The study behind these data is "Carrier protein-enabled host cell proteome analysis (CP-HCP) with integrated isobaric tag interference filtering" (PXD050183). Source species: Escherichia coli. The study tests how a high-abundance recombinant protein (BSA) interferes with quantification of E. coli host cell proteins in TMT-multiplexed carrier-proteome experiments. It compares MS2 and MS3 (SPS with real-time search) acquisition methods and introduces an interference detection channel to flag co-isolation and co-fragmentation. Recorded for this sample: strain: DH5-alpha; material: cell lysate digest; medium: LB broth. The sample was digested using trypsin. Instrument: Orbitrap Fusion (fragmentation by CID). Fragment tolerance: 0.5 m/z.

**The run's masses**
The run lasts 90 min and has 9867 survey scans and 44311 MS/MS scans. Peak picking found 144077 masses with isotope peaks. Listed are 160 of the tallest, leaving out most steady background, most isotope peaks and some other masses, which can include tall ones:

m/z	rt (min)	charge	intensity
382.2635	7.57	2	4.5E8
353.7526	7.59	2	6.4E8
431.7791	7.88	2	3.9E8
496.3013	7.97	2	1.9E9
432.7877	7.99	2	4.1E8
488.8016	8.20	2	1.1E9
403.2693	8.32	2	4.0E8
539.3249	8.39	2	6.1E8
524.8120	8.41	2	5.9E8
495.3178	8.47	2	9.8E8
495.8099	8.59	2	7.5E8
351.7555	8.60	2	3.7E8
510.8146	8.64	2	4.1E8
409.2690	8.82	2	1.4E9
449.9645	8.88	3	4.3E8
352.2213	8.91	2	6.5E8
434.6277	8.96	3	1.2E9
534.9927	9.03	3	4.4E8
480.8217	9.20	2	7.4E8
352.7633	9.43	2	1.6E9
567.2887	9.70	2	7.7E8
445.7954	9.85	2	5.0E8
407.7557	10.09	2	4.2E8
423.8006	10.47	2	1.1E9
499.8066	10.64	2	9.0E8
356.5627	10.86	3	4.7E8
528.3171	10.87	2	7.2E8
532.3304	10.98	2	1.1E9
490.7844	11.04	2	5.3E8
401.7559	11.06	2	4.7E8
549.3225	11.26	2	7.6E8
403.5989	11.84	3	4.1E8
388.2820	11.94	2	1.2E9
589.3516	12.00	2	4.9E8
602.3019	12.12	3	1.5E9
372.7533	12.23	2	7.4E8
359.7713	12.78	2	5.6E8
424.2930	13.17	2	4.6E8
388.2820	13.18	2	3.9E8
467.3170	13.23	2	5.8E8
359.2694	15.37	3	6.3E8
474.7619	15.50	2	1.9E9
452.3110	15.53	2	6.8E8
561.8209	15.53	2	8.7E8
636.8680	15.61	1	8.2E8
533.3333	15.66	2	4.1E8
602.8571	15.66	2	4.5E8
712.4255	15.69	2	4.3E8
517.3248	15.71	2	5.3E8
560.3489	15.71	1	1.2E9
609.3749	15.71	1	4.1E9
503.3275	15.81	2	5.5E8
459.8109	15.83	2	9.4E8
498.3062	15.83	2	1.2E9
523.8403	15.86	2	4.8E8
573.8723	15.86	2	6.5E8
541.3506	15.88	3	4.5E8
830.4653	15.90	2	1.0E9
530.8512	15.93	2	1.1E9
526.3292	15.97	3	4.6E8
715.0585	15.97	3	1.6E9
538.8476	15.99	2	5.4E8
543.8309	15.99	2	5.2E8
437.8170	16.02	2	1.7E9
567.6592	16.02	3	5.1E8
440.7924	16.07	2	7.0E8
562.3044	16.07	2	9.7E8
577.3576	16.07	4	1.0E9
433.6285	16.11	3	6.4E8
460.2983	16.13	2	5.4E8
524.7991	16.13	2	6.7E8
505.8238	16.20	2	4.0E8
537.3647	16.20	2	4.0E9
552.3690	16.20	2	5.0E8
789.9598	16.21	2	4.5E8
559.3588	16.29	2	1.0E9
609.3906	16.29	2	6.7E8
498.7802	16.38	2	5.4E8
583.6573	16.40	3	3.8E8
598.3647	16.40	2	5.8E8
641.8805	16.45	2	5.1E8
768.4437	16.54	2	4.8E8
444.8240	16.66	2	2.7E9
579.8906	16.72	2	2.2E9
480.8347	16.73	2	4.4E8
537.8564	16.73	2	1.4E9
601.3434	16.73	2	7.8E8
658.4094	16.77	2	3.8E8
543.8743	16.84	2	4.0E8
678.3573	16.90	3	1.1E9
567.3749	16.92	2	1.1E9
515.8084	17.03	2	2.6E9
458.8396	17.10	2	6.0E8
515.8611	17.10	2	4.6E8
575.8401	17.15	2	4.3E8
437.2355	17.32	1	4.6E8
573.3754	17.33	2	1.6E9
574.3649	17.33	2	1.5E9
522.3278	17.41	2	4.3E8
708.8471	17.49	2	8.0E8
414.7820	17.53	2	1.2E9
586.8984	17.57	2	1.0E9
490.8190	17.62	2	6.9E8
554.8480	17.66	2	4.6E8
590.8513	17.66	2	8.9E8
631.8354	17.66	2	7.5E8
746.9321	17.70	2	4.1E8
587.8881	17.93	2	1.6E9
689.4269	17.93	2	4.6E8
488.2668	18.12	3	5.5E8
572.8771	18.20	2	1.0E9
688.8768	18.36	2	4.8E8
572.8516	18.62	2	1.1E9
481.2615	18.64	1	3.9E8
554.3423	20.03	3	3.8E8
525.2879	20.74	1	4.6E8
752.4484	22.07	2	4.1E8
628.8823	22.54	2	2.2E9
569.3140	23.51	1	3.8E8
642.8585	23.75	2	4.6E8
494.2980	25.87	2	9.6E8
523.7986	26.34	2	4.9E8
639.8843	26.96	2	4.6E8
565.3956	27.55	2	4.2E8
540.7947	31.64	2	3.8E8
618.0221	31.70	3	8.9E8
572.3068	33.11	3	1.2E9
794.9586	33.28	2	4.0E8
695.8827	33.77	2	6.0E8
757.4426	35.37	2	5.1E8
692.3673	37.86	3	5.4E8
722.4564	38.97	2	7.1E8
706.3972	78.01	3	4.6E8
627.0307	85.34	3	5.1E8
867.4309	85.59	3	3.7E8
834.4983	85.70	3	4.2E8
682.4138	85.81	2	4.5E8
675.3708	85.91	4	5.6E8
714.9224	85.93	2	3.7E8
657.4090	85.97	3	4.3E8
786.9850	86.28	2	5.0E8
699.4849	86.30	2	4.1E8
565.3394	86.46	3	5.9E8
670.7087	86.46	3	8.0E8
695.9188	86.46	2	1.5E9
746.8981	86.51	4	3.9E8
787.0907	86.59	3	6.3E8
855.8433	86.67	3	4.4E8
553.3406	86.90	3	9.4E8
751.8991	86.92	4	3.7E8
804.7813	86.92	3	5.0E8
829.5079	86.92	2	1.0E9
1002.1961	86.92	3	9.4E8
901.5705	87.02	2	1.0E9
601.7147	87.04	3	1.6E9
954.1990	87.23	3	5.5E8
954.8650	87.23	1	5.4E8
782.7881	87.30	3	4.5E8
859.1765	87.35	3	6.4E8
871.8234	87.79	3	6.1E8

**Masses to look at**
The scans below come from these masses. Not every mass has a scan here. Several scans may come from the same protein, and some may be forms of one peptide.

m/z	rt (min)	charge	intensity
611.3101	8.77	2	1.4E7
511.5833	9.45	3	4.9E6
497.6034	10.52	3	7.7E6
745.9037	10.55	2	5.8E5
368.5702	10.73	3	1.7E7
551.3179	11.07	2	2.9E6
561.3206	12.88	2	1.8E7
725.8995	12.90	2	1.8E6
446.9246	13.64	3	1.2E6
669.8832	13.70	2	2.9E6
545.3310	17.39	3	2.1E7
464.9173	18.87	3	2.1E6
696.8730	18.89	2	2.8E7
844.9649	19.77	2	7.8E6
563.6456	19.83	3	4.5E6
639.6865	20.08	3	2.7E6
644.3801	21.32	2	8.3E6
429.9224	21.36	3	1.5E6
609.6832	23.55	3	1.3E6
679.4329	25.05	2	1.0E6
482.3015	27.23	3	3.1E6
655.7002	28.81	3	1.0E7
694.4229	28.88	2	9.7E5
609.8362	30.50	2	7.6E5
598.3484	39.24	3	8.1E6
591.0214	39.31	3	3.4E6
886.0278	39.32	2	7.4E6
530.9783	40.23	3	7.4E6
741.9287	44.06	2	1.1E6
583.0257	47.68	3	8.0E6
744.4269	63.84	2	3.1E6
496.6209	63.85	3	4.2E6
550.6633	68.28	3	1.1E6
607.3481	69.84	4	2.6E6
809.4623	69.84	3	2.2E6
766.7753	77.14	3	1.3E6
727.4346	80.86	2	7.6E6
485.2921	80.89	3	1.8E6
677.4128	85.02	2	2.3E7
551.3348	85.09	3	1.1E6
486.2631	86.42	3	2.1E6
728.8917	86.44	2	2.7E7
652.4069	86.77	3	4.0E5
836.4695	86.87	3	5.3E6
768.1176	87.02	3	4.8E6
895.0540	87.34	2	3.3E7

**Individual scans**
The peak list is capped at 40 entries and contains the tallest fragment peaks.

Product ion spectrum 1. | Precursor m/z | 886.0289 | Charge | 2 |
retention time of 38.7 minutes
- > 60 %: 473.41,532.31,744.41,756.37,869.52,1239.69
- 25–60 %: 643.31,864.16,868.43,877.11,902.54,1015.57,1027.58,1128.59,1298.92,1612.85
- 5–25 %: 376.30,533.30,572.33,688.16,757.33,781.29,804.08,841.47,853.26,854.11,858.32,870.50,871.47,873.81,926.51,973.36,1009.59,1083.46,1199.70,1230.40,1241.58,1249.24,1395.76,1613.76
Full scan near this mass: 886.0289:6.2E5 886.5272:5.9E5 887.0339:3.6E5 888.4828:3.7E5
Matched peaks: 376.30 y1 +K[TMT6plex] | 532.31 y3 +GV | 744.41 y5 +PD | 902.54 y7 +GT | 1015.57 y8 +I | 1128.59 y9 +L | 1199.70 y10 +A | 1298.92 y11 +V | 473.41 b3 +[TMT6plex]-GAD | 572.33 b4 +V | 643.31 b5 +A | 756.37 b6 +L | 869.52 b7 +I | 926.51 b8 +G | 1027.58 b9 +T | 1239.69 b11 +PD | 1395.76 b13 +GV | 1009.59 b9-18 | 841.47 a7 | 877.11 precursor-18^2+ | 533.30 y3 iso1 | 757.33 b6 iso1 | 870.50 b7 iso1
Sequences that fit: {"[TMT6plex]-GADVALIGTPDGVK[TMT6plex]": "secure"}

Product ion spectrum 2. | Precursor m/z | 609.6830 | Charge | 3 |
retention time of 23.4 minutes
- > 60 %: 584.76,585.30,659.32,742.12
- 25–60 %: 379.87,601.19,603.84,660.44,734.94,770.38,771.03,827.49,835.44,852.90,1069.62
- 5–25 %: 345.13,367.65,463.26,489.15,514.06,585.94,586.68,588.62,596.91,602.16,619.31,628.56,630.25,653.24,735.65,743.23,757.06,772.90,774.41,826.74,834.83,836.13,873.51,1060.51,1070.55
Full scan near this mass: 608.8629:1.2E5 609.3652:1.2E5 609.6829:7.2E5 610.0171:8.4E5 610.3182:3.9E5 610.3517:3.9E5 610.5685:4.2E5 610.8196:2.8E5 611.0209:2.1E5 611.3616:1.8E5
Matched peaks: 659.32 y6 | 774.41 y7 +D | 873.51 y8 +V | 1069.62 y10 +PV | 742.12 y14^2+ | 345.13 b1 +[TMT6plex]-D | 489.15 b3 +SG | 379.87 b5^2+ +LR | 584.76 b9^2+ | 628.56 b10^2+ +S | 734.94 b12^2+ +VN | 770.38 b13^2+ +A | 826.74 b14^2+ +I | 619.31 b10-18^2+ | 603.84 precursor-18^3+ | 660.44 y6 iso1 | 1070.55 y10 iso1
Sequences that fit: {"[TMT6plex]-DSGLRPVVDSVNAIR": "secure"}

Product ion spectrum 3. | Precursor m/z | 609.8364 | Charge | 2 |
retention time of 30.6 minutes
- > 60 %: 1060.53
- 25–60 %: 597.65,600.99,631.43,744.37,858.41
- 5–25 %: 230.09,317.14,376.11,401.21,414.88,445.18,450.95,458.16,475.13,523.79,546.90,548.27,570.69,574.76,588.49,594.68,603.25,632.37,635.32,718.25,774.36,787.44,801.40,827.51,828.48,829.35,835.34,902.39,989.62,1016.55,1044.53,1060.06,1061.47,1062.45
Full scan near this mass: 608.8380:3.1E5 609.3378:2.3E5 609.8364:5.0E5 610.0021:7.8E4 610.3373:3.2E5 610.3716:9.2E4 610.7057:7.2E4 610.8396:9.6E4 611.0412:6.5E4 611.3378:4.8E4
Matched peaks: 475.13 y4 | 774.36 y6 +WL | 902.39 y7 +Q | 317.14 b1 +[TMT6plex]-S | 445.18 b2 +Q | 631.43 b3 +W | 744.37 b4 +L | 801.40 b5 +G | 858.41 b6 +G | 1044.53 b7 +W | 401.21 y3-17 | 458.16 y4-17 | 603.25 a3 | 1016.55 a7 | 600.99 precursor-18^2+ | 632.37 b3 iso1
Sequences that fit: {"[TMT6plex]-SQWLGGWR": "secure"}

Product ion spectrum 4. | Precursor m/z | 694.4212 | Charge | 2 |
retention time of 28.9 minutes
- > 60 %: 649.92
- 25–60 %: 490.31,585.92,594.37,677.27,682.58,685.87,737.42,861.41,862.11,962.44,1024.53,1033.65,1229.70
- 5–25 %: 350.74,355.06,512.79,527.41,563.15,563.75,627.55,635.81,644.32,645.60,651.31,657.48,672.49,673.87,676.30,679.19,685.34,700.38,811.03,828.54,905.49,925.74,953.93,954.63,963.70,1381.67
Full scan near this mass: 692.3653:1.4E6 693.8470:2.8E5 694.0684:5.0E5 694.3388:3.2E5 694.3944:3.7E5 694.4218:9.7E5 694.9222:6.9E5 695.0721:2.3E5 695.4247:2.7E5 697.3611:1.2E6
Matched peaks: 355.06 y3 +HQA | 651.31 y6 +PAQ | 861.41 y8 +PL | 527.41 b3 +[TMT6plex]-LIA | 737.42 b5 +PL | 905.49 b7 +PA | 1033.65 b8 +Q | 585.92 b9^2+ +H | 649.92 b10^2+ +Q | 685.87 precursor-18^2+
Sequences that fit: {"[TMT6plex]-LIAPLPAQHQA": "secure"}

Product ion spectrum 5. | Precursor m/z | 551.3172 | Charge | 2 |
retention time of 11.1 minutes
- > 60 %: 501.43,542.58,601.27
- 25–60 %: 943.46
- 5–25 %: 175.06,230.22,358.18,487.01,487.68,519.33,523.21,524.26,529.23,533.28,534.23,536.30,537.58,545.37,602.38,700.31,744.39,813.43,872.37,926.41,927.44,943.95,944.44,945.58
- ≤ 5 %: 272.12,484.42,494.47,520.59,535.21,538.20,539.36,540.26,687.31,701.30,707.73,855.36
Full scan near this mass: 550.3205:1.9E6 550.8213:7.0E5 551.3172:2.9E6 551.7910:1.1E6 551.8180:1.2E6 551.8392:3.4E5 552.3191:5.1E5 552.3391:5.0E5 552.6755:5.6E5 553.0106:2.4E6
Matched peaks: 175.06 y1 +R | 501.43 y4 +VIN | 687.31 y6 +AD | 744.39 y7 +G | 358.18 b1 +[TMT6plex]-Q | 601.27 b4 +GAD | 700.31 b5 +V | 813.43 b6 +I | 927.44 b7 +N | 272.12 y2-17 | 542.58 precursor-18^2+ | 602.38 b4 iso1 | 701.30 b5 iso1
Sequences that fit: {"[TMT6plex]-QGADVINR": "secure"}

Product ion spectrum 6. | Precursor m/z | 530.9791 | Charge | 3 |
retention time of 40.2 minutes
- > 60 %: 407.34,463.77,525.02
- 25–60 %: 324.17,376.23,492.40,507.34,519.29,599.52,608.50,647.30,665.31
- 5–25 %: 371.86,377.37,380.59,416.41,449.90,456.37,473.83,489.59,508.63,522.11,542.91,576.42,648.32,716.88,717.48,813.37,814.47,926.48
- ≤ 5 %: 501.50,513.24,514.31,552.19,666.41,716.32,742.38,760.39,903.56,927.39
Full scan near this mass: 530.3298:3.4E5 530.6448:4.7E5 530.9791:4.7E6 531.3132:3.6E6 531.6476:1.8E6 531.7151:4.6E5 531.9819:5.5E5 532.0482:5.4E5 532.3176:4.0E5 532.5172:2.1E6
Matched peaks: 376.23 y1 +K[TMT6plex] | 507.34 y2 +M | 665.31 y4 +GT | 514.31 b2 +[TMT6plex]-HF | 742.38 b4 +ID | 371.86 b4^2+ | 813.37 b5 +A | 407.34 b5^2+ | 926.48 b6 +L | 463.77 b6^2+ | 492.40 b7^2+ +G | 542.91 b8^2+ +T | 608.50 b9^2+ +M | 647.30 y4-18 | 760.39 y5-18 | 416.41 y6-18^2+ | 473.83 y7-18^2+ | 599.52 b9-18^2+ or a3 | 525.02 precursor-18^3+ | 377.37 y1 iso1 | 666.41 y4 iso1 | 814.47 b5 iso1 | 927.39 b6 iso1
Sequences that fit: {"[TMT6plex]-HFIDALGTMK[TMT6plex]": "secure"}

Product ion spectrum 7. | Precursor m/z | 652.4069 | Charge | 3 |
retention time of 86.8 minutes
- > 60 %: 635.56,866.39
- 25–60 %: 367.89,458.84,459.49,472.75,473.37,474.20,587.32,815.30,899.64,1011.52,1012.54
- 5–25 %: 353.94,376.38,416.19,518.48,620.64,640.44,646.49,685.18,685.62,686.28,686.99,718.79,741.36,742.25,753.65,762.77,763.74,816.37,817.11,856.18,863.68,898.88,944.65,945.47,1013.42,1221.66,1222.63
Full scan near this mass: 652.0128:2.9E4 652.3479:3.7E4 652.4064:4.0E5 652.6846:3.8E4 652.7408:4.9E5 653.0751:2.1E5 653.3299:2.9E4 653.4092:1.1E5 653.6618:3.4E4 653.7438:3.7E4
Matched peaks: 474.20 y4 | 587.32 y5 +I | 815.30 y7 +EV | 1011.52 y9 +PV | 1221.66 y11 +PL | 367.89 b2^2+ +[TMT6plex]-K[TMT6plex]F | 416.19 b3^2+ +P | 944.65 b4 +L | 472.75 b4^2+ | 635.56 b7^2+ +PVE | 741.36 b9^2+ +VI | 685.18 b8^2+ or y12^2+ | 646.49 precursor-18^3+ | 816.37 y7 iso1 | 945.47 b4 iso1 | 1222.63 y11 iso1
Sequences that fit: {"[TMT6plex]-K[TMT6plex]FPLPVEVIPMAR": "secure"}

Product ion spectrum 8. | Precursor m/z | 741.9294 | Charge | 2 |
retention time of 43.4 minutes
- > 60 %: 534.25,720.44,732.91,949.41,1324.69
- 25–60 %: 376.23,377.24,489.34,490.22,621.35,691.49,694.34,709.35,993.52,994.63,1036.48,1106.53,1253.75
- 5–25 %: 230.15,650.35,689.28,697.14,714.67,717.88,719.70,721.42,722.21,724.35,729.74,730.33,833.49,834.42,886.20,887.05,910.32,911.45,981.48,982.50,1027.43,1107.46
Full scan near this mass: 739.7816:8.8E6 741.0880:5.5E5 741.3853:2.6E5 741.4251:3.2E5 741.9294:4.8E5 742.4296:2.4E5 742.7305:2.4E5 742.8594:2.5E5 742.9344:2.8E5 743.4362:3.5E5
Matched peaks: 376.23 y1 +K[TMT6plex] | 534.25 y3 +AS | 720.44 y5 +AD | 833.49 y6 +I | 993.52 y7 +C[Carbamidomethyl] | 1106.53 y8 +I | 650.35 b3 +[TMT6plex]-FIC[Carbamidomethyl] | 949.41 b6 +IAD | 732.91 precursor-18^2+ | 721.42 y5 iso1
Sequences that fit: {"[TMT6plex]-FIC[Carbamidomethyl]IADASK[TMT6plex]": "secure"}

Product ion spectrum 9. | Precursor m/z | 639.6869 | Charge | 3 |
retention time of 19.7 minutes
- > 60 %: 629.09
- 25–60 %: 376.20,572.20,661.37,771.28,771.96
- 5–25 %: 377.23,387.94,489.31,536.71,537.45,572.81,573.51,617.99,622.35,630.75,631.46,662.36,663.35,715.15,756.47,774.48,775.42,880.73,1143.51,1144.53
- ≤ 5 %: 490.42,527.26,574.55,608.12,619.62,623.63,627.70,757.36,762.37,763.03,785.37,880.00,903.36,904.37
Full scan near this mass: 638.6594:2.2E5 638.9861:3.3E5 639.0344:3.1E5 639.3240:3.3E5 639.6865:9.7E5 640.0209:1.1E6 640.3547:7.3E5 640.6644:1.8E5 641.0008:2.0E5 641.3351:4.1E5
Matched peaks: 376.20 y1 +K[TMT6plex] | 489.31 y2 +I | 661.37 y4 +N[Deamidated]G | 774.48 y5 +I | 387.94 y5^2+ | 785.37 b6 | 536.71 b9^2+ +DDG | 1143.51 b10 +A | 572.20 b10^2+ | 629.09 b11^2+ +I | 715.15 b13^2+ +N[Deamidated]G | 771.28 b14^2+ +I | 756.47 y5-18 | 762.37 b14-18^2+ | 377.23 y1 iso1 | 490.42 y2 iso1 | 662.36 y4 iso1 | 757.36 y5-18 iso1 | 775.42 y5 iso1 | 1144.53 b10 iso1
Sequences that fit: {"[TMT6plex]-ANGAEIDDGAIN[Deamidated]GIK[TMT6plex]": "probable"}

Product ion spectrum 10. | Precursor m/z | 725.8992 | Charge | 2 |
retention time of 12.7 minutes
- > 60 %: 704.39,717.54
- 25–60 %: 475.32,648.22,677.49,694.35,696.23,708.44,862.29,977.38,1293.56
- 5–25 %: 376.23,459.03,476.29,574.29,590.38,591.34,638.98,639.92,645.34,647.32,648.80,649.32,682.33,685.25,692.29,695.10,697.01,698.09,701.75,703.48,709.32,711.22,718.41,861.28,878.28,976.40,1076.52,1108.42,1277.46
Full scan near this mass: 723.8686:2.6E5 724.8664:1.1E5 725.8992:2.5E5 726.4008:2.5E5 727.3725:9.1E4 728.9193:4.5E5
Matched peaks: 376.23 y1 +K[TMT6plex] | 475.32 y2 +V | 590.38 y3 +D | 574.29 b3 +[TMT6plex]-NTE | 645.34 b4 +A | 861.28 b6 +TD | 976.40 b7 +D | 591.34 y3 iso1
Sequences that fit: {"[TMT6plex]-NTEATDDVK[TMT6plex]": "favoured"}

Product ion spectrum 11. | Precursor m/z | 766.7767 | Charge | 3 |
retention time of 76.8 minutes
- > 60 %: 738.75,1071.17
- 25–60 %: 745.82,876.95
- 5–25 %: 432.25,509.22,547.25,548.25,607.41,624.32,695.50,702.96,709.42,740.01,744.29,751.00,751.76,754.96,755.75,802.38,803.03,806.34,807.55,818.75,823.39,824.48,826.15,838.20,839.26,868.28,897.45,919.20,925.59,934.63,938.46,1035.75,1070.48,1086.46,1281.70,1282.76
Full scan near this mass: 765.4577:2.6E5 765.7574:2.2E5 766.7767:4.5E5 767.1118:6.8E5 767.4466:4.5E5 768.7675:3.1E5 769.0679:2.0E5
Matched peaks: 624.32 y3 +FTK[TMT6plex] | 695.50 y4 +A | 823.39 y5 +Q | 938.46 y6 +D | 1281.70 y9 +PVF | 876.95 y11^2+ +LK[TMT6plex] | 432.25 b2 +[TMT6plex]-SD | 547.25 b3 +D | 509.22 b5^2+ +LK[TMT6plex] | 738.75 b9^2+ | 802.38 b10^2+ +Q | 838.20 b11^2+ +A | 607.41 b7^2+ or y3-17 | 548.25 b3 iso1 | 824.48 y5 iso1
Sequences that fit: {"[TMT6plex]-SDDLK[TMT6plex]PVFDQAFTK[TMT6plex]": "secure"}

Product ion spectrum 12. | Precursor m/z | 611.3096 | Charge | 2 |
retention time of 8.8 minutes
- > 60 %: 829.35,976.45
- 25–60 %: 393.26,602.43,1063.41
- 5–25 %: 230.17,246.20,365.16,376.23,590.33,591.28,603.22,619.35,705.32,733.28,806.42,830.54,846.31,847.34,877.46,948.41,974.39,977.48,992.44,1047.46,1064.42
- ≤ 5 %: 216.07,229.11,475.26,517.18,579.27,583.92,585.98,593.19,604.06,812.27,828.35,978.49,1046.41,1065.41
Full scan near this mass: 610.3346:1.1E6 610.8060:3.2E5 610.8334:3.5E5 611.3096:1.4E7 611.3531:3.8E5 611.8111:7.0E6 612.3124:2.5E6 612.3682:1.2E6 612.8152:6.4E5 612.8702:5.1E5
Matched peaks: 246.20 y2 +AR | 603.22 y5 +NNE | 829.35 y7 +PE | 393.26 b1 +[TMT6plex]-Y | 619.35 b3 +PE | 733.28 b4 +N | 847.34 b5 +N | 976.45 b6 +E | 1047.46 b7 +A | 229.11 y2-17 | 812.27 y7-17 | 365.16 a1 | 591.28 a3 | 705.32 a4 | 948.41 a6 | 602.43 precursor-18^2+ | 604.06 y5 iso1 | 830.54 y7 iso1 | 977.48 b6 iso1
Sequences that fit: {"[TMT6plex]-YPENNEAR": "secure"}

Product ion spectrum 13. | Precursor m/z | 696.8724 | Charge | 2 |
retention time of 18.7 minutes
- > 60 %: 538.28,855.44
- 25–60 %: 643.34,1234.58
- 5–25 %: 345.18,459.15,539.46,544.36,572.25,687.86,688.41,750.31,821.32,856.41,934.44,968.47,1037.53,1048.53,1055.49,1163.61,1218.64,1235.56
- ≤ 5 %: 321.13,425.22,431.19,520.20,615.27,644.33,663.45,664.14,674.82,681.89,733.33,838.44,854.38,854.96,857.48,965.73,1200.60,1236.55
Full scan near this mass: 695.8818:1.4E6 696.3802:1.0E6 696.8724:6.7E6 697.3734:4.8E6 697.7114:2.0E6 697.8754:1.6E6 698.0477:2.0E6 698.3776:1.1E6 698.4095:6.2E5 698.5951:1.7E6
Matched peaks: 425.22 y3 +SYR | 538.28 y4 +L | 750.31 y6 +PD | 821.32 y7 +A | 934.44 y8 +L | 1048.53 y9 +N | 345.18 b1 +[TMT6plex]-D | 459.15 b2 +N | 572.25 b3 +L | 643.34 b4 +A | 855.44 b6 +PD | 968.47 b7 +L | 1055.49 b8 +S | 1218.64 b9 +Y | 321.13 y2-17 | 520.20 y4-18 | 733.33 y6-17 | 838.44 b6-17 | 1037.53 b8-18 | 1200.60 b9-18 | 431.19 a2 | 544.36 a3 | 615.27 a4 | 687.86 precursor-18^2+ | 539.46 y4 iso1 | 644.33 b4 iso1 | 856.41 b6 iso1
Sequences that fit: {"[TMT6plex]-DNLAPDLSYR": "secure"}

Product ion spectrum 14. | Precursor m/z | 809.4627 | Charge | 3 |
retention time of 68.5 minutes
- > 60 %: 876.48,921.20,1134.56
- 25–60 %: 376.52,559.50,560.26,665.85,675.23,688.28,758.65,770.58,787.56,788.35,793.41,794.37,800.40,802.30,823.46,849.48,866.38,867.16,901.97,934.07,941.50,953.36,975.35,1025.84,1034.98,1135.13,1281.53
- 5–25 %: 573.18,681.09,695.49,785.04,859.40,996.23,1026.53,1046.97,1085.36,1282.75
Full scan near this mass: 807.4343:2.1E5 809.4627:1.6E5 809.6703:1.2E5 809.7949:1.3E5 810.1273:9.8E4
Relative to scan 11, this peptide measures about 128.06 Da heavier. The peaks in common include that scan's y4, y5, y9 and y11^2+. Shifted by that mass, divided by the ion's charge: that scan's b3 to 675.23 (b4 here), b5^2+ to 573.18 (b6^2+ here), b9^2+ to 802.30 (b10^2+ here), b10^2+ to 866.38 (b11^2+ here), b11^2+ to 901.97 (b12^2+ here).
Matched peaks: 695.49 y4 | 823.46 y5 +Q | 1281.53 y9 | 876.48 y11^2+ +LK[TMT6plex] | 934.07 y12^2+ +D | 1034.98 y14^2+ +SD | 675.23 b4 | 788.35 b5 +L | 573.18 b6^2+ +K[TMT6plex] | 802.30 b10^2+ | 866.38 b11^2+ +Q | 901.97 b12^2+ +A | 975.35 b13^2+ +F | 793.41 b10-18^2+ | 1025.84 b14^2+ or y14-18^2+
Sequences that fit: {"[TMT6plex]-QSDDLK[TMT6plex]PVFDQAFTK[TMT6plex]": "secure"}

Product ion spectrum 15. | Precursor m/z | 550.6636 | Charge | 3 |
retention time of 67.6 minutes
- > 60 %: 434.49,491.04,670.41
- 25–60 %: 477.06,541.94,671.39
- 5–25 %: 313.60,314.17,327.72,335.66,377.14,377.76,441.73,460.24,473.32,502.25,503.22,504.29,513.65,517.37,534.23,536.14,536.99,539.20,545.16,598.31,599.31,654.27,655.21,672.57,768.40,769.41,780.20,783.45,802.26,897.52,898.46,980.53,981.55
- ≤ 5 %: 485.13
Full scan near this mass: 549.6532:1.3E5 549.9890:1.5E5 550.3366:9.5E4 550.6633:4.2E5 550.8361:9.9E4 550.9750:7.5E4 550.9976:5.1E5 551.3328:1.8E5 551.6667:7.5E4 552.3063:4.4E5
Matched peaks: 460.24 y4 | 670.41 y6 +PL | 335.66 y6^2+ | 783.45 y7 +I | 897.52 y8 +N | 517.37 b2 +[TMT6plex]-WT | 654.27 b3 +H | 327.72 b3^2+ | 377.14 b4^2+ +V | 434.49 b5^2+ +N | 980.53 b6 +I | 491.04 b6^2+ | 539.20 b7^2+ +P
Sequences that fit: {"[TMT6plex]-WTHVNIPLVVSR": "secure"}

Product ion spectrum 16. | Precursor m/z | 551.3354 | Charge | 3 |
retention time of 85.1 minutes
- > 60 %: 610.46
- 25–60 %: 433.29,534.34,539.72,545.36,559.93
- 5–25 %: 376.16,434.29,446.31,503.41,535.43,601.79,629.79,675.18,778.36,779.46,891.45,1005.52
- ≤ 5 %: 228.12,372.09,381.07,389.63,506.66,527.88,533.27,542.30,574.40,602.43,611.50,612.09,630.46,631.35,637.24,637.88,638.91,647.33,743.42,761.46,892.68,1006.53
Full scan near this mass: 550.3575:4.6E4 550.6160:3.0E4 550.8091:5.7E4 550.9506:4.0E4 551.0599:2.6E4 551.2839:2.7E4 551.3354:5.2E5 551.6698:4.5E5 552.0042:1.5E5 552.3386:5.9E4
Matched peaks: 376.16 y1 +K[TMT6plex] | 433.29 y2 +G | 534.34 y3 +T | 891.45 y4 +K[TMT6plex] | 446.31 y4^2+ | 533.27 y6^2+ +SS | 761.46 b5 | 381.07 b5^2+ | 559.93 b6^2+ +K[TMT6plex] | 610.46 b7^2+ +T | 638.91 b8^2+ +G | 743.42 b5-18 | 629.79 b8-18^2+ | 601.79 b7-17^2+ or b7-18^2+ | 545.36 precursor-18^3+ | 434.29 y2 iso1 | 535.43 y3 iso1
Sequences that fit: {"[TMT6plex]-LDESSK[TMT6plex]TGK[TMT6plex]": "favoured"}

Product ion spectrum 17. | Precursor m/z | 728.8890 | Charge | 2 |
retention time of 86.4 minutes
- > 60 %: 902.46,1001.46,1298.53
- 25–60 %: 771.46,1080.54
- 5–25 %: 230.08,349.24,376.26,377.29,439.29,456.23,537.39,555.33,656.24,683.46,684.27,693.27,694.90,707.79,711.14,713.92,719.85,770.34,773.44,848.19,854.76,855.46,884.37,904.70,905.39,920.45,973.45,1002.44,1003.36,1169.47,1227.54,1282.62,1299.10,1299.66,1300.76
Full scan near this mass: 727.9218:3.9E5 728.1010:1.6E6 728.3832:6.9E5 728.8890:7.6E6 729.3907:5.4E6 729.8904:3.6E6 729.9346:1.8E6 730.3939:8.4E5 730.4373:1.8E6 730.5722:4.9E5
Matched peaks: 456.23 y4 | 555.33 y5 +V | 773.44 y7 +SM | 920.45 y8 +F | 1080.54 y9 +C[Carbamidomethyl] | 377.29 b1 +[TMT6plex]-F | 537.39 b2 +C[Carbamidomethyl] | 771.46 b4 +FS | 902.46 b5 +M | 1001.46 b6 +V | 1169.47 b8 +PA | 1282.62 b9 +I | 439.29 y4-17 | 884.37 b5-18 | 349.24 a1 | 656.24 a3 | 973.45 a6 | 719.85 precursor-18^2+ | 1002.44 b6 iso1
Sequences that fit: {"[TMT6plex]-FC[Carbamidomethyl]FSMVPAIR": "secure"}

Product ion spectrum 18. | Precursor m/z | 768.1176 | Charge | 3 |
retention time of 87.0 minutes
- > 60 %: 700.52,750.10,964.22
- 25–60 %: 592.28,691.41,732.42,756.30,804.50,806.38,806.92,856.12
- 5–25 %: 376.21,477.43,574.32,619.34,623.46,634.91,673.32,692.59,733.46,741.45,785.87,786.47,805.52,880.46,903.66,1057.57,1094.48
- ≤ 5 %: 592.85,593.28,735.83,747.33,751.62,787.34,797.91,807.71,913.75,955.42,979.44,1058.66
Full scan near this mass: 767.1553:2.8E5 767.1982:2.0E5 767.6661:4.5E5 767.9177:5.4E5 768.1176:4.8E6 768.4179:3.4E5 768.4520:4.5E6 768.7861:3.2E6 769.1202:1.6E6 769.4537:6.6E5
Matched peaks: 376.21 y1 +K[TMT6plex] | 477.43 y2 +T | 592.28 y3 +D | 691.41 y4 +V | 804.50 y5 +I | 903.66 y6 +V | 623.46 y9^2+ +PNM | 785.87 y12^2+ +PNN | 619.34 b3 +[TMT6plex]-YLL | 732.42 b4 +L | 1057.57 b7 +PNN | 634.91 b9^2+ +PN | 700.52 b10^2+ +M | 750.10 b11^2+ +V | 806.38 b12^2+ +I | 856.12 b13^2+ +V | 913.75 b14^2+ +D | 964.22 b15^2+ +T | 574.32 y3-18 | 673.32 y4-18 | 692.59 y4 iso1 | 733.46 b4 iso1 | 805.52 y5 iso1 | 1058.66 b7 iso1
Sequences that fit: {"[TMT6plex]-YLLLPNNPNMVIVDTK[TMT6plex]": "secure"}

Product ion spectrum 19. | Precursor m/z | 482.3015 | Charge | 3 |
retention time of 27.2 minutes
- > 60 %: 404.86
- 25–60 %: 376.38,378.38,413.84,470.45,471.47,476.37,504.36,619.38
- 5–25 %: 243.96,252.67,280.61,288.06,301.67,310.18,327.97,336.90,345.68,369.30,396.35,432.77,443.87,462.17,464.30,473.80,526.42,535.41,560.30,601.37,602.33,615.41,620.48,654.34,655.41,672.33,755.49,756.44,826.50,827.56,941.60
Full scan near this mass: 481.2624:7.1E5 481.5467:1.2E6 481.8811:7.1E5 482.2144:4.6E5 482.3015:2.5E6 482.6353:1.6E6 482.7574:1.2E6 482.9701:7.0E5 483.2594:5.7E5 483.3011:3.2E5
Matched peaks: 376.38 y1 +K[TMT6plex] | 504.36 y2 +Q | 252.67 y2^2+ | 619.38 y3 +D | 310.18 y3^2+ | 345.68 y4^2+ +A | 396.35 y5^2+ +T | 654.34 b4 | 327.97 b4^2+ | 755.49 b5 +T | 378.38 b5^2+ | 826.50 b6 +A | 413.84 b6^2+ | 941.60 b7 +D | 535.41 b8^2+ +Q | 601.37 y3-18 | 602.33 y3-17 | 672.33 y4-18 | 336.90 y4-18^2+ | 443.87 y6-18^2+ | 369.30 b5-18^2+ | 404.86 b6-18^2+ | 526.42 b8-18^2+ | 476.37 precursor-18^3+ | 620.48 y3 iso1 | 655.41 b4 iso1 | 756.44 b5 iso1 | 827.56 b6 iso1
Sequences that fit: {"[TMT6plex]-LPTLTADQK[TMT6plex]": "secure"}

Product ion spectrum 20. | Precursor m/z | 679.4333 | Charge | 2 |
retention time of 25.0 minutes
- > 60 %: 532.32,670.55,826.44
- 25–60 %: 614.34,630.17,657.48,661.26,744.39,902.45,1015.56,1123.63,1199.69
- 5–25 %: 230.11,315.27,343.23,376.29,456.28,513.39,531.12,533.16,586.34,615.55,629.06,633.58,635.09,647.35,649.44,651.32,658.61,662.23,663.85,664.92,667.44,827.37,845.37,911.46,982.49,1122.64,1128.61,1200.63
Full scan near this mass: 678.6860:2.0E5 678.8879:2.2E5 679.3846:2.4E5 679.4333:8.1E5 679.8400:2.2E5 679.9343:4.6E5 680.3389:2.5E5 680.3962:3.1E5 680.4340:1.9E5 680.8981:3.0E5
Compared with scan 1, the neutral mass is about 413.19 Da lighter. The peaks in common include scan 1's y1, y3, y5, y7 and y8. Moved by the same mass: that scan's b6 to 343.23 (b1 here), b7 to 456.28 (b2 here), b8 to 513.39 (b3 here), b9 to 614.34 (b4 here), b11 to 826.44 (b6 here).
Matched peaks: 376.29 y1 +K[TMT6plex] | 532.32 y3 +GV | 647.35 y4 +D | 744.39 y5 +P | 845.37 y6 +T | 902.45 y7 +G | 1015.56 y8 +I | 343.23 b1 +[TMT6plex]-L | 456.28 b2 +I | 513.39 b3 +G | 614.34 b4 +T | 826.44 b6 +PD | 982.49 b8 +GV | 315.27 a1 | 586.34 a4 | 670.55 precursor-18^2+ | 533.16 y3 iso1 | 827.37 b6 iso1
Sequences that fit: {"[TMT6plex]-LIGTPDGVK[TMT6plex]": "secure"}

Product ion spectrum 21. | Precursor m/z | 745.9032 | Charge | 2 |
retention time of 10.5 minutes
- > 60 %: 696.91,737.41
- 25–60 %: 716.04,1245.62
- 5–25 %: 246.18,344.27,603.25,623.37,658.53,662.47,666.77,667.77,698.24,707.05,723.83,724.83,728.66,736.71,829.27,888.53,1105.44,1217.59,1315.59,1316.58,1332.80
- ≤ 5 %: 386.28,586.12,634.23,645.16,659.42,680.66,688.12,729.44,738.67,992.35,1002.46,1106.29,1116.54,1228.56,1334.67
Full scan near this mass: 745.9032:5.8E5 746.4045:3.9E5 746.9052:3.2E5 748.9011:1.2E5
Compared with scan 12, this peptide measures about 269.19 Da heavier. Recurring here: that scan's y2, y5 and y7. Shifted by that mass: that scan's b1 to 662.47 (b3 here), b3 to 888.53 (b5 here), b4 to 1002.46 (b6 here), b5 to 1116.54 (b7 here), b6 to 1245.62 (b8 here).
Matched peaks: 246.18 y2 +AR | 603.25 y5 +NNE | 829.27 y7 +PE | 992.35 y8 +Y | 1105.44 y9 +L | 386.28 b1 +[TMT6plex]-R | 662.47 b3 +LY | 888.53 b5 +PE | 1002.46 b6 +N | 1116.54 b7 +N | 1245.62 b8 +E | 623.37 b8^2+ | 1316.58 b9 +A | 586.12 y5-17 | 1228.56 b8-17 | 634.23 a3 | 1217.59 a8 | 736.71 precursor-18^2+ | 1106.29 y9 iso1
Sequences that fit: {"[TMT6plex]-RLYPENNEAR": "secure"}

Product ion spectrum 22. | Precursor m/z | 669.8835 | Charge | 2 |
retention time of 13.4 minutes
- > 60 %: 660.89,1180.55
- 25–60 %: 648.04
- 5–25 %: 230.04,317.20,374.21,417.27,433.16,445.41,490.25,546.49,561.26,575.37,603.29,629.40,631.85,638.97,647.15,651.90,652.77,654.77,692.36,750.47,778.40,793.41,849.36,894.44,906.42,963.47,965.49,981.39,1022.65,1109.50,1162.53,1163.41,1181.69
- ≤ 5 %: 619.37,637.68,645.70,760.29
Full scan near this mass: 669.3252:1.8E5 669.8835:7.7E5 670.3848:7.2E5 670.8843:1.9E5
Matched peaks: 433.16 y2 +GK[TMT6plex] | 490.25 y3 +G | 561.26 y4 +A | 692.36 y5 +M | 793.41 y6 +T | 894.44 y7 +T | 965.49 y8 +A | 1022.65 y9 +G | 317.20 b1 +[TMT6plex]-S | 374.21 b2 +G | 445.41 b3 +A | 778.40 b6 +TTM | 849.36 b7 +A | 906.42 b8 +G | 963.47 b9 +G | 629.40 b5-18 | 760.29 b6-18 | 417.27 a3 | 619.37 a5 | 660.89 precursor-18^2+
Sequences that fit: {"[TMT6plex]-SGATTMAGGK[TMT6plex]": "secure"}

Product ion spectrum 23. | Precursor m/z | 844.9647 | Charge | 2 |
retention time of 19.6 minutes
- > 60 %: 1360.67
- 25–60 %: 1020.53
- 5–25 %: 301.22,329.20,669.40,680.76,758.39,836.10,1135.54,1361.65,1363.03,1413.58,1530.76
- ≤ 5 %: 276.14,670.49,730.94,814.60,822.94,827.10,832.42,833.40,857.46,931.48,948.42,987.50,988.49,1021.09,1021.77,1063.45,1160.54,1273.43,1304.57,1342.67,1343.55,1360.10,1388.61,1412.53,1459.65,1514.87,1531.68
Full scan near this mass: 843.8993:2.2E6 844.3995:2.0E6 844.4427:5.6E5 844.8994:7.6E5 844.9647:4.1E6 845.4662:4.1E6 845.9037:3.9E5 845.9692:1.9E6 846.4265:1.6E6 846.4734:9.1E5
Matched peaks: 758.39 y7 | 857.46 y8 +V | 1020.53 y9 +Y | 1135.54 y10 +D | 1360.67 y12 +PQ | 680.76 y12^2+ | 329.20 b1 +[TMT6plex]-V | 669.40 b4 +PQD | 832.42 b5 +Y | 931.48 b6 +V | 1514.87 b12 | 1342.67 y12-18 | 814.60 b5-18 | 301.22 a1 | 836.10 precursor-18^2+ | 670.49 b4 iso1 | 1361.65 y12 iso1
Sequences that fit: {"[TMT6plex]-VPQDYVTQSGPLR": "secure"}

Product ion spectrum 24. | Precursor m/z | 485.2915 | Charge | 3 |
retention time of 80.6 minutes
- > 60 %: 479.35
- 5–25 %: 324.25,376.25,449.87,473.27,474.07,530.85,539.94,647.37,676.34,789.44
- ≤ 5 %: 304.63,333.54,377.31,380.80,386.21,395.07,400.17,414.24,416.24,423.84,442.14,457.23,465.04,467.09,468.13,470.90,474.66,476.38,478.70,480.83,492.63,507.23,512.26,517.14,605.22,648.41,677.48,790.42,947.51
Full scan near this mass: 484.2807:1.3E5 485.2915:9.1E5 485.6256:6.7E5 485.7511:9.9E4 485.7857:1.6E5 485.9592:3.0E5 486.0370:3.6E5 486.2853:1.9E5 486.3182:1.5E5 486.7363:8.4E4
Relative to scan 6, this peptide measures about 137.06 Da lighter. Recurring here: that scan's y1 and y2. Shifted by that mass: that scan's b4 to 605.22 (b3 here), b5 to 676.34 (b4 here), b6 to 789.44 (b5 here).
Matched peaks: 376.25 y1 +K[TMT6plex] | 507.23 y2 +M | 605.22 b3 +[TMT6plex]-FID | 676.34 b4 +A | 789.44 b5 +L | 947.51 b7 +GT | 647.37 y4-18 | 324.25 y4-18^2+ | 380.80 y5-18^2+ | 416.24 y6-18^2+ | 473.27 b2-17 | 386.21 b5-18^2+ | 530.85 b8-18^2+ or y8-17^2+ | 479.35 precursor-18^3+ | 648.41 y4-18 iso1 | 677.48 b4 iso1 | 790.42 b5 iso1
Sequences that fit: {"[TMT6plex]-FIDALGTMK[TMT6plex]": "secure"}

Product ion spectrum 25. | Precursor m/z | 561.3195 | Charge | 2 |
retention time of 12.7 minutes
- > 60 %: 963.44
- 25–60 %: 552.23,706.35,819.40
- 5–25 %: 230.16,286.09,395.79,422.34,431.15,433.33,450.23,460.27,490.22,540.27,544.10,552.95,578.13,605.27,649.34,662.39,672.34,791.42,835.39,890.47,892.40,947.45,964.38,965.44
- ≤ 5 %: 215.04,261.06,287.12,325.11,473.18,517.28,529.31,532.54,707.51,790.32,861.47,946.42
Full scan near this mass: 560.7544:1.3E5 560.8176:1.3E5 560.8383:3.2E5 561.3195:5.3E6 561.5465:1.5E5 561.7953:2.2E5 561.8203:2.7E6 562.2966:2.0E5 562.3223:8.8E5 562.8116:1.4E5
Matched peaks: 473.18 y5 | 672.34 y7 +QA | 835.39 y8 +Y | 287.12 b1 +[TMT6plex]-G | 450.23 b2 +Y | 578.13 b3 +Q | 649.34 b4 +A | 706.35 b5 +G | 819.40 b6 +I | 890.47 b7 +A | 947.45 b8 +G | 215.04 y2-17 | 286.09 y3-17 | 422.34 a2 | 791.42 a6 | 552.23 precursor-18^2+ | 707.51 b5 iso1
Sequences that fit: {"[TMT6plex]-GYQAGIAGR": "secure"}

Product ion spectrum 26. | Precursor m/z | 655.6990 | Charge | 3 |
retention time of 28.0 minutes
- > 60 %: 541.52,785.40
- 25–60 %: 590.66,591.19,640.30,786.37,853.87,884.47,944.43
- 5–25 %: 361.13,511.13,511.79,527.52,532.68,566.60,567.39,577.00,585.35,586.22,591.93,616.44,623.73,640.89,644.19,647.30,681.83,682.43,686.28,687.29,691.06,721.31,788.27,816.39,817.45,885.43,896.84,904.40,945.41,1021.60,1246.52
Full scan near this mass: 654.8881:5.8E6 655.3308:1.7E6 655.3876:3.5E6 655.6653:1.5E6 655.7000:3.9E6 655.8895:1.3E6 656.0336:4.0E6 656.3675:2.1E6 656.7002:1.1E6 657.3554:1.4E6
Matched peaks: 585.35 y5 | 686.28 y6 +T | 785.40 y7 +V | 884.47 y8 +V | 1021.60 y9 +H | 511.13 y9^2+ | 616.44 b4 | 816.39 b6 +AE | 944.43 b7 +Q | 541.52 b8^2+ +H | 591.19 b9^2+ +V | 691.06 b11^2+ +VT | 681.83 b11-18^2+ | 532.68 b8-17^2+ or b8-18^2+ | 640.30 b10^2+ or y11^2+ | 586.22 y5 iso1 | 786.37 y7 iso1 | 817.45 b6 iso1 | 885.43 y8 iso1 | 945.41 b7 iso1
Sequences that fit: {"[TMT6plex]-AMLAAEQHVVTPALER": "secure"}

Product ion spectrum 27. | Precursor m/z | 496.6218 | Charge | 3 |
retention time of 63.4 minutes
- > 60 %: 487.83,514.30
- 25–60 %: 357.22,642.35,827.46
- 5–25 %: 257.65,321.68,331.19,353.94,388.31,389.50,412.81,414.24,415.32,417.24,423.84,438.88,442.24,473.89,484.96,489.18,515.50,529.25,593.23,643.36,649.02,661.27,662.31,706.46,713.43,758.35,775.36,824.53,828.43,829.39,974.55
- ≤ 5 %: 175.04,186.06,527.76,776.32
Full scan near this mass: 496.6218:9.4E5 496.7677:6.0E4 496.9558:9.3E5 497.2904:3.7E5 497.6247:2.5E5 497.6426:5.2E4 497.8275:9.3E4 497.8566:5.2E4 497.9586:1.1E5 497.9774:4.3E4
Matched peaks: 175.04 y1 +R | 417.24 y3 +IE | 514.30 y4 +P | 257.65 y4^2+ | 661.27 y5 +F | 331.19 y5^2+ | 775.36 y6 +N | 388.31 y6^2+ | 423.84 y7^2+ +A | 529.25 b3 +[TMT6plex]-VEA | 642.35 b4 +L | 321.68 b4^2+ | 713.43 b5 +A | 357.22 b5^2+ | 827.46 b6 +N | 414.24 b6^2+ | 974.55 b7 +F | 487.83 b7^2+ | 758.35 y6-17 | 829.39 y7-17 | 515.50 y4 iso1 | 643.36 b4 iso1 | 662.31 y5 iso1 | 776.32 y6 iso1 | 828.43 b6 iso1
Sequences that fit: {"[TMT6plex]-VEALANFPIER": "secure"}

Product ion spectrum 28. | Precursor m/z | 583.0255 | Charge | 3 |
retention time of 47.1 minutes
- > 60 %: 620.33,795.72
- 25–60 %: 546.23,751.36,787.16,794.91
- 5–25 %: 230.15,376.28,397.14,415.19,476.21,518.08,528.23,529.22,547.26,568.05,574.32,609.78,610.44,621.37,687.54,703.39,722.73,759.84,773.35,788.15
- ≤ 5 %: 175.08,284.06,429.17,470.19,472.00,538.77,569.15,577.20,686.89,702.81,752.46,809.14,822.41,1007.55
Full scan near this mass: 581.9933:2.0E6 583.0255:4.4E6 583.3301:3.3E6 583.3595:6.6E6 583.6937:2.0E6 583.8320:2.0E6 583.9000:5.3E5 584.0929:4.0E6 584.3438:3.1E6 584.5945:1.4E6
Matched peaks: 175.08 y1 +R | 472.00 y6^2+ | 528.23 y7^2+ +L | 609.78 y8^2+ +Y | 703.39 y10^2+ +GE | 686.89 b8^2+ | 722.73 b9^2+ +A | 787.16 b10^2+ +E | 470.19 y4-18 | 577.20 precursor-18^3+
Sequences that fit: {"[TMT6plex]-LGEYLK[TMT6plex]PLAER": "secure"}

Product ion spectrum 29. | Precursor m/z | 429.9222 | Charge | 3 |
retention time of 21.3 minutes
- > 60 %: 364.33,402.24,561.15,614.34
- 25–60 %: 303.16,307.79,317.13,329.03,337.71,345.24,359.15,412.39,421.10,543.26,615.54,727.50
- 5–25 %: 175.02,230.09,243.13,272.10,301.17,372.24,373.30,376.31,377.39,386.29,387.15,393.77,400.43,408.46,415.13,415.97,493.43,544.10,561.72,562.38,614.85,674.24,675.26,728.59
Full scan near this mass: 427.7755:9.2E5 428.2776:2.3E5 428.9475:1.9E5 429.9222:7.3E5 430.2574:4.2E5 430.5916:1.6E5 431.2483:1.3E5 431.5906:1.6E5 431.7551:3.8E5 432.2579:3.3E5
Matched peaks: 175.02 y1 +R | 303.16 y2 +Q | 561.15 y4 +EE | 674.24 y5 +L | 337.71 y5^2+ | 373.30 y6^2+ +A | 543.26 b3 +[TMT6plex]-VTL | 614.34 b4 +A | 307.79 b4^2+ | 727.50 b5 +L | 364.33 b5^2+ | 493.43 b7^2+ +EE | 415.13 y3-17 | 301.17 a1 | 402.24 a2 | 272.10 y4-18^2+ or b3^2+ | 675.26 y5 iso1 | 728.59 b5 iso1
Sequences that fit: {"[TMT6plex]-VTLALEEQR": "secure"}

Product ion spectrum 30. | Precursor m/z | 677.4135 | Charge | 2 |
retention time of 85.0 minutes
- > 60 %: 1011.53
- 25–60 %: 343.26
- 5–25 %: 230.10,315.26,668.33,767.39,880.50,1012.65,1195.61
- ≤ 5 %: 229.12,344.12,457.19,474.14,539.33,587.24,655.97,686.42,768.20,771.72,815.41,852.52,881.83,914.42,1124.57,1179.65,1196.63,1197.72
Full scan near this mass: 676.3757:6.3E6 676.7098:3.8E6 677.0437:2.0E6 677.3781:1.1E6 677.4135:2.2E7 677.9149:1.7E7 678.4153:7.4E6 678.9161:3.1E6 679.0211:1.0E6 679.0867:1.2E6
Against scan 7, this peptide measures about 601.39 Da lighter. Shared peaks include that scan's y4, y7 and y9. Moved by the same mass: that scan's b4 to 343.26 (b1 here).
Matched peaks: 474.14 y4 | 686.42 y6 +VI | 815.41 y7 +E | 1011.53 y9 +PV | 343.26 b1 +[TMT6plex]-L | 539.33 b3 +PV | 767.39 b5 +EV | 880.50 b6 +I | 1179.65 b9 +PMA | 457.19 y4-17 | 315.26 a1 | 768.20 b5 iso1 | 1012.65 y9 iso1
Sequences that fit: {"[TMT6plex]-LPVEVIPMAR": "secure"}

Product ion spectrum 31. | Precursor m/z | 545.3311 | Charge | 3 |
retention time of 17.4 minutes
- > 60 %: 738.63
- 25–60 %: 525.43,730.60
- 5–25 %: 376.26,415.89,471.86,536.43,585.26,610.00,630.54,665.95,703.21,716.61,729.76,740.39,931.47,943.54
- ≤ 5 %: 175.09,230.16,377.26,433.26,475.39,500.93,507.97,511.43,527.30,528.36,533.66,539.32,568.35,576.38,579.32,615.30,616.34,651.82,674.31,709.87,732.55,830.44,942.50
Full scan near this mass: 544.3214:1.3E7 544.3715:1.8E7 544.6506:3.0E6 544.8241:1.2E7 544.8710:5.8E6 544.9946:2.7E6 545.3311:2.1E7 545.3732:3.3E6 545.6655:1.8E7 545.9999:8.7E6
Relative to scan 28, this peptide measures about 113.08 Da lighter. Shared peaks include that scan's y1, y6^2+, y7^2+ and y8^2+. Moved by the same mass, divided by the ion's charge: scan 28's b8^2+ to 630.54 (b7^2+ here), b9^2+ to 665.95 (b8^2+ here), b10^2+ to 730.60 (b9^2+ here).
Matched peaks: 175.09 y1 +R | 585.26 y5 | 942.50 y6 +K[TMT6plex] | 471.86 y6^2+ | 528.36 y7^2+ +L | 610.00 y8^2+ +Y | 579.32 b3 +[TMT6plex]-GEY | 525.43 b5^2+ +LK[TMT6plex] | 630.54 b7^2+ +PL | 665.95 b8^2+ +A | 730.60 b9^2+ +E
Sequences that fit: {"[TMT6plex]-GEYLK[TMT6plex]PLAER": "secure"}

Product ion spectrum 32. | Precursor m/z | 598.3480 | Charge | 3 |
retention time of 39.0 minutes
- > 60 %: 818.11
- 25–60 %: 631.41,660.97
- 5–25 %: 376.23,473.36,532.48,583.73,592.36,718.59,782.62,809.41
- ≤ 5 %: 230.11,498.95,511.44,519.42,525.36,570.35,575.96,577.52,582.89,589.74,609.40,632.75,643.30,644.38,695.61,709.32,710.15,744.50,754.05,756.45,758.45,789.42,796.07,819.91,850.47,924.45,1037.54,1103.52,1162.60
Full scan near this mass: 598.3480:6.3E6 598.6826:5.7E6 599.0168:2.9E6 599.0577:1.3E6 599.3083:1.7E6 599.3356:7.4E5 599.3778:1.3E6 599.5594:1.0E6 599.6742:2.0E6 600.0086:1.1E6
Relative to scan 1, this peptide measures about 21.98 Da heavier. Recurring here: scan 1's b3, b5, b6, y1 and y3. Moved by the same mass: scan 1's y7 to 924.45, y8 to 1037.54.
Matched peaks: 376.23 y1 +K[TMT6plex] | 532.48 y3 +GV | 924.45 y7 | 1037.54 y8 +I | 575.96 y9^2+ +L | 660.97 y11^2+ +VA | 718.59 y12^2+ +D | 473.36 b3 +[TMT6plex]-GAD | 643.30 b5 +VA | 756.45 b6 +L | 631.41 b11^2+ | 850.47 y6-17 | 592.36 precursor-18^3+
Sequences that fit: {"[TMT6plex]-GADVALIGTPDGVK[TMT6plex] with a sodium ion in place of a proton (+21.982 Da); the site is not settled": "probable"}

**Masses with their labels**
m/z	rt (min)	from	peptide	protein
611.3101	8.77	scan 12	[TMT6plex]-YPENNEAR	manZ
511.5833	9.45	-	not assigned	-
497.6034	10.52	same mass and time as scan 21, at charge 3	[TMT6plex]-RLYPENNEAR	manZ
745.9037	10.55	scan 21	[TMT6plex]-RLYPENNEAR	manZ
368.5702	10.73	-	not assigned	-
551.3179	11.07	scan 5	[TMT6plex]-QGADVINR	gldA
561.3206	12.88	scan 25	[TMT6plex]-GYQAGIAGR	rmf
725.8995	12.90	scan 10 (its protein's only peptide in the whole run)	[TMT6plex]-NTEATDDVK[TMT6plex] (uncertain)	sufB, if the peptide is right (rests on one peptide)
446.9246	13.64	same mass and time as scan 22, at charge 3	[TMT6plex]-SGATTMAGGK[TMT6plex]	gldA
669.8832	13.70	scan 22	[TMT6plex]-SGATTMAGGK[TMT6plex]	gldA
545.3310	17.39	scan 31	[TMT6plex]-GEYLK[TMT6plex]PLAER	gldA
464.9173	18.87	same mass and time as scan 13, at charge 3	[TMT6plex]-DNLAPDLSYR	frdB
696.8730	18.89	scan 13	[TMT6plex]-DNLAPDLSYR	frdB
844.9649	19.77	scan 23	[TMT6plex]-VPQDYVTQSGPLR	yiaF
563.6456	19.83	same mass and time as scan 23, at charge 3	[TMT6plex]-VPQDYVTQSGPLR	yiaF
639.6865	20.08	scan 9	[TMT6plex]-ANGAEIDDGAIN[Deamidated]GIK[TMT6plex]	manZ
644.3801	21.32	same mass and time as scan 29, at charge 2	[TMT6plex]-VTLALEEQR	manZ
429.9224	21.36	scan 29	[TMT6plex]-VTLALEEQR	manZ
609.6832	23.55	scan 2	[TMT6plex]-DSGLRPVVDSVNAIR	yiaF
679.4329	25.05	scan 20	[TMT6plex]-LIGTPDGVK[TMT6plex]	rpiA
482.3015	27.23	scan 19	[TMT6plex]-LPTLTADQK[TMT6plex]	yiaF
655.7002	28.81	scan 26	[TMT6plex]-AMLAAEQHVVTPALER	gldA
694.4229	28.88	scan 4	[TMT6plex]-LIAPLPAQHQA	yiaF
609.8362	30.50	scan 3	[TMT6plex]-SQWLGGWR	rmf
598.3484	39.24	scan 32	[TMT6plex]-GADVALIGTPDGVK[TMT6plex] + a sodium ion in place of a proton (+21.982 Da) (site open)	rpiA
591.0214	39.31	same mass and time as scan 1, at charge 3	[TMT6plex]-GADVALIGTPDGVK[TMT6plex]	rpiA
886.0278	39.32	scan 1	[TMT6plex]-GADVALIGTPDGVK[TMT6plex]	rpiA
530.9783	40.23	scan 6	[TMT6plex]-HFIDALGTMK[TMT6plex]	rpiA
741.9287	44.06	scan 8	[TMT6plex]-FIC[Carbamidomethyl]IADASK[TMT6plex]	rpiA
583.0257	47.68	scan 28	[TMT6plex]-LGEYLK[TMT6plex]PLAER	gldA
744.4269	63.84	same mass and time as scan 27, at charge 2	[TMT6plex]-VEALANFPIER	frdB
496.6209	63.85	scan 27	[TMT6plex]-VEALANFPIER	frdB
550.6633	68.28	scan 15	[TMT6plex]-WTHVNIPLVVSR	manZ
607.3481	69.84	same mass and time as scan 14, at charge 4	[TMT6plex]-QSDDLK[TMT6plex]PVFDQAFTK[TMT6plex]	yiaF
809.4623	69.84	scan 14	[TMT6plex]-QSDDLK[TMT6plex]PVFDQAFTK[TMT6plex]	yiaF
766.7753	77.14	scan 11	[TMT6plex]-SDDLK[TMT6plex]PVFDQAFTK[TMT6plex]	yiaF
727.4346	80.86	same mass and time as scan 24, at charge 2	[TMT6plex]-FIDALGTMK[TMT6plex]	rpiA
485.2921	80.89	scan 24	[TMT6plex]-FIDALGTMK[TMT6plex]	rpiA
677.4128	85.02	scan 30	[TMT6plex]-LPVEVIPMAR	rpiA
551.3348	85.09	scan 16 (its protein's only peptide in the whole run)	[TMT6plex]-LDESSK[TMT6plex]TGK[TMT6plex] (uncertain)	EHEC-hlyC, if the peptide is right (rests on one peptide)
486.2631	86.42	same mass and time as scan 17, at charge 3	[TMT6plex]-FC[Carbamidomethyl]FSMVPAIR	manZ
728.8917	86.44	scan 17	[TMT6plex]-FC[Carbamidomethyl]FSMVPAIR	manZ
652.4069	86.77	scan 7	[TMT6plex]-K[TMT6plex]FPLPVEVIPMAR	rpiA
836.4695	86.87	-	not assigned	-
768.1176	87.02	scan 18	[TMT6plex]-YLLLPNNPNMVIVDTK[TMT6plex]	gldA
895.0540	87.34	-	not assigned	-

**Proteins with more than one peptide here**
- Scans 1, 6, 7, 8, 20, 24, 30 and 32: 7 peptides of Ribose-5-phosphate isomerase A (rpiA, P0A7Z2). These scans cover residues 34-43, 113-121, 128-140 and 202-215 of its 219 residues.
- Scans 2, 4, 11, 14, 19 and 23: 6 peptides of Uncharacterized protein YiaF (yiaF, P0ADK2). These scans cover residues 52-60, 85-112, 141-155 and 213-223 of its 236 residues.
- Scans 3 and 25: 2 peptides of Ribosome modulation factor (rmf, P0AFW3). These scans cover residues 16-24 and 38-45 of its 55 residues.
- Scans 5, 18, 22, 26, 28 and 31: 6 peptides of Glycerol dehydrogenase (gldA, P0A9S5). These scans cover residues 13-31, 140-155, 185-194 and 217-232 of its 367 residues.
- Scans 9, 12, 15, 17, 21 and 29: 6 peptides of PTS system mannose-specific EIID component (manZ, P69807). These scans cover residues 42-61, 85-108 and 207-218 of its 283 residues.
- Scans 13 and 27: 2 peptides of Fumarate reductase iron-sulfur subunit (frdB, P0AC49). These scans cover residues 46-55 and 91-101 of its 244 residues.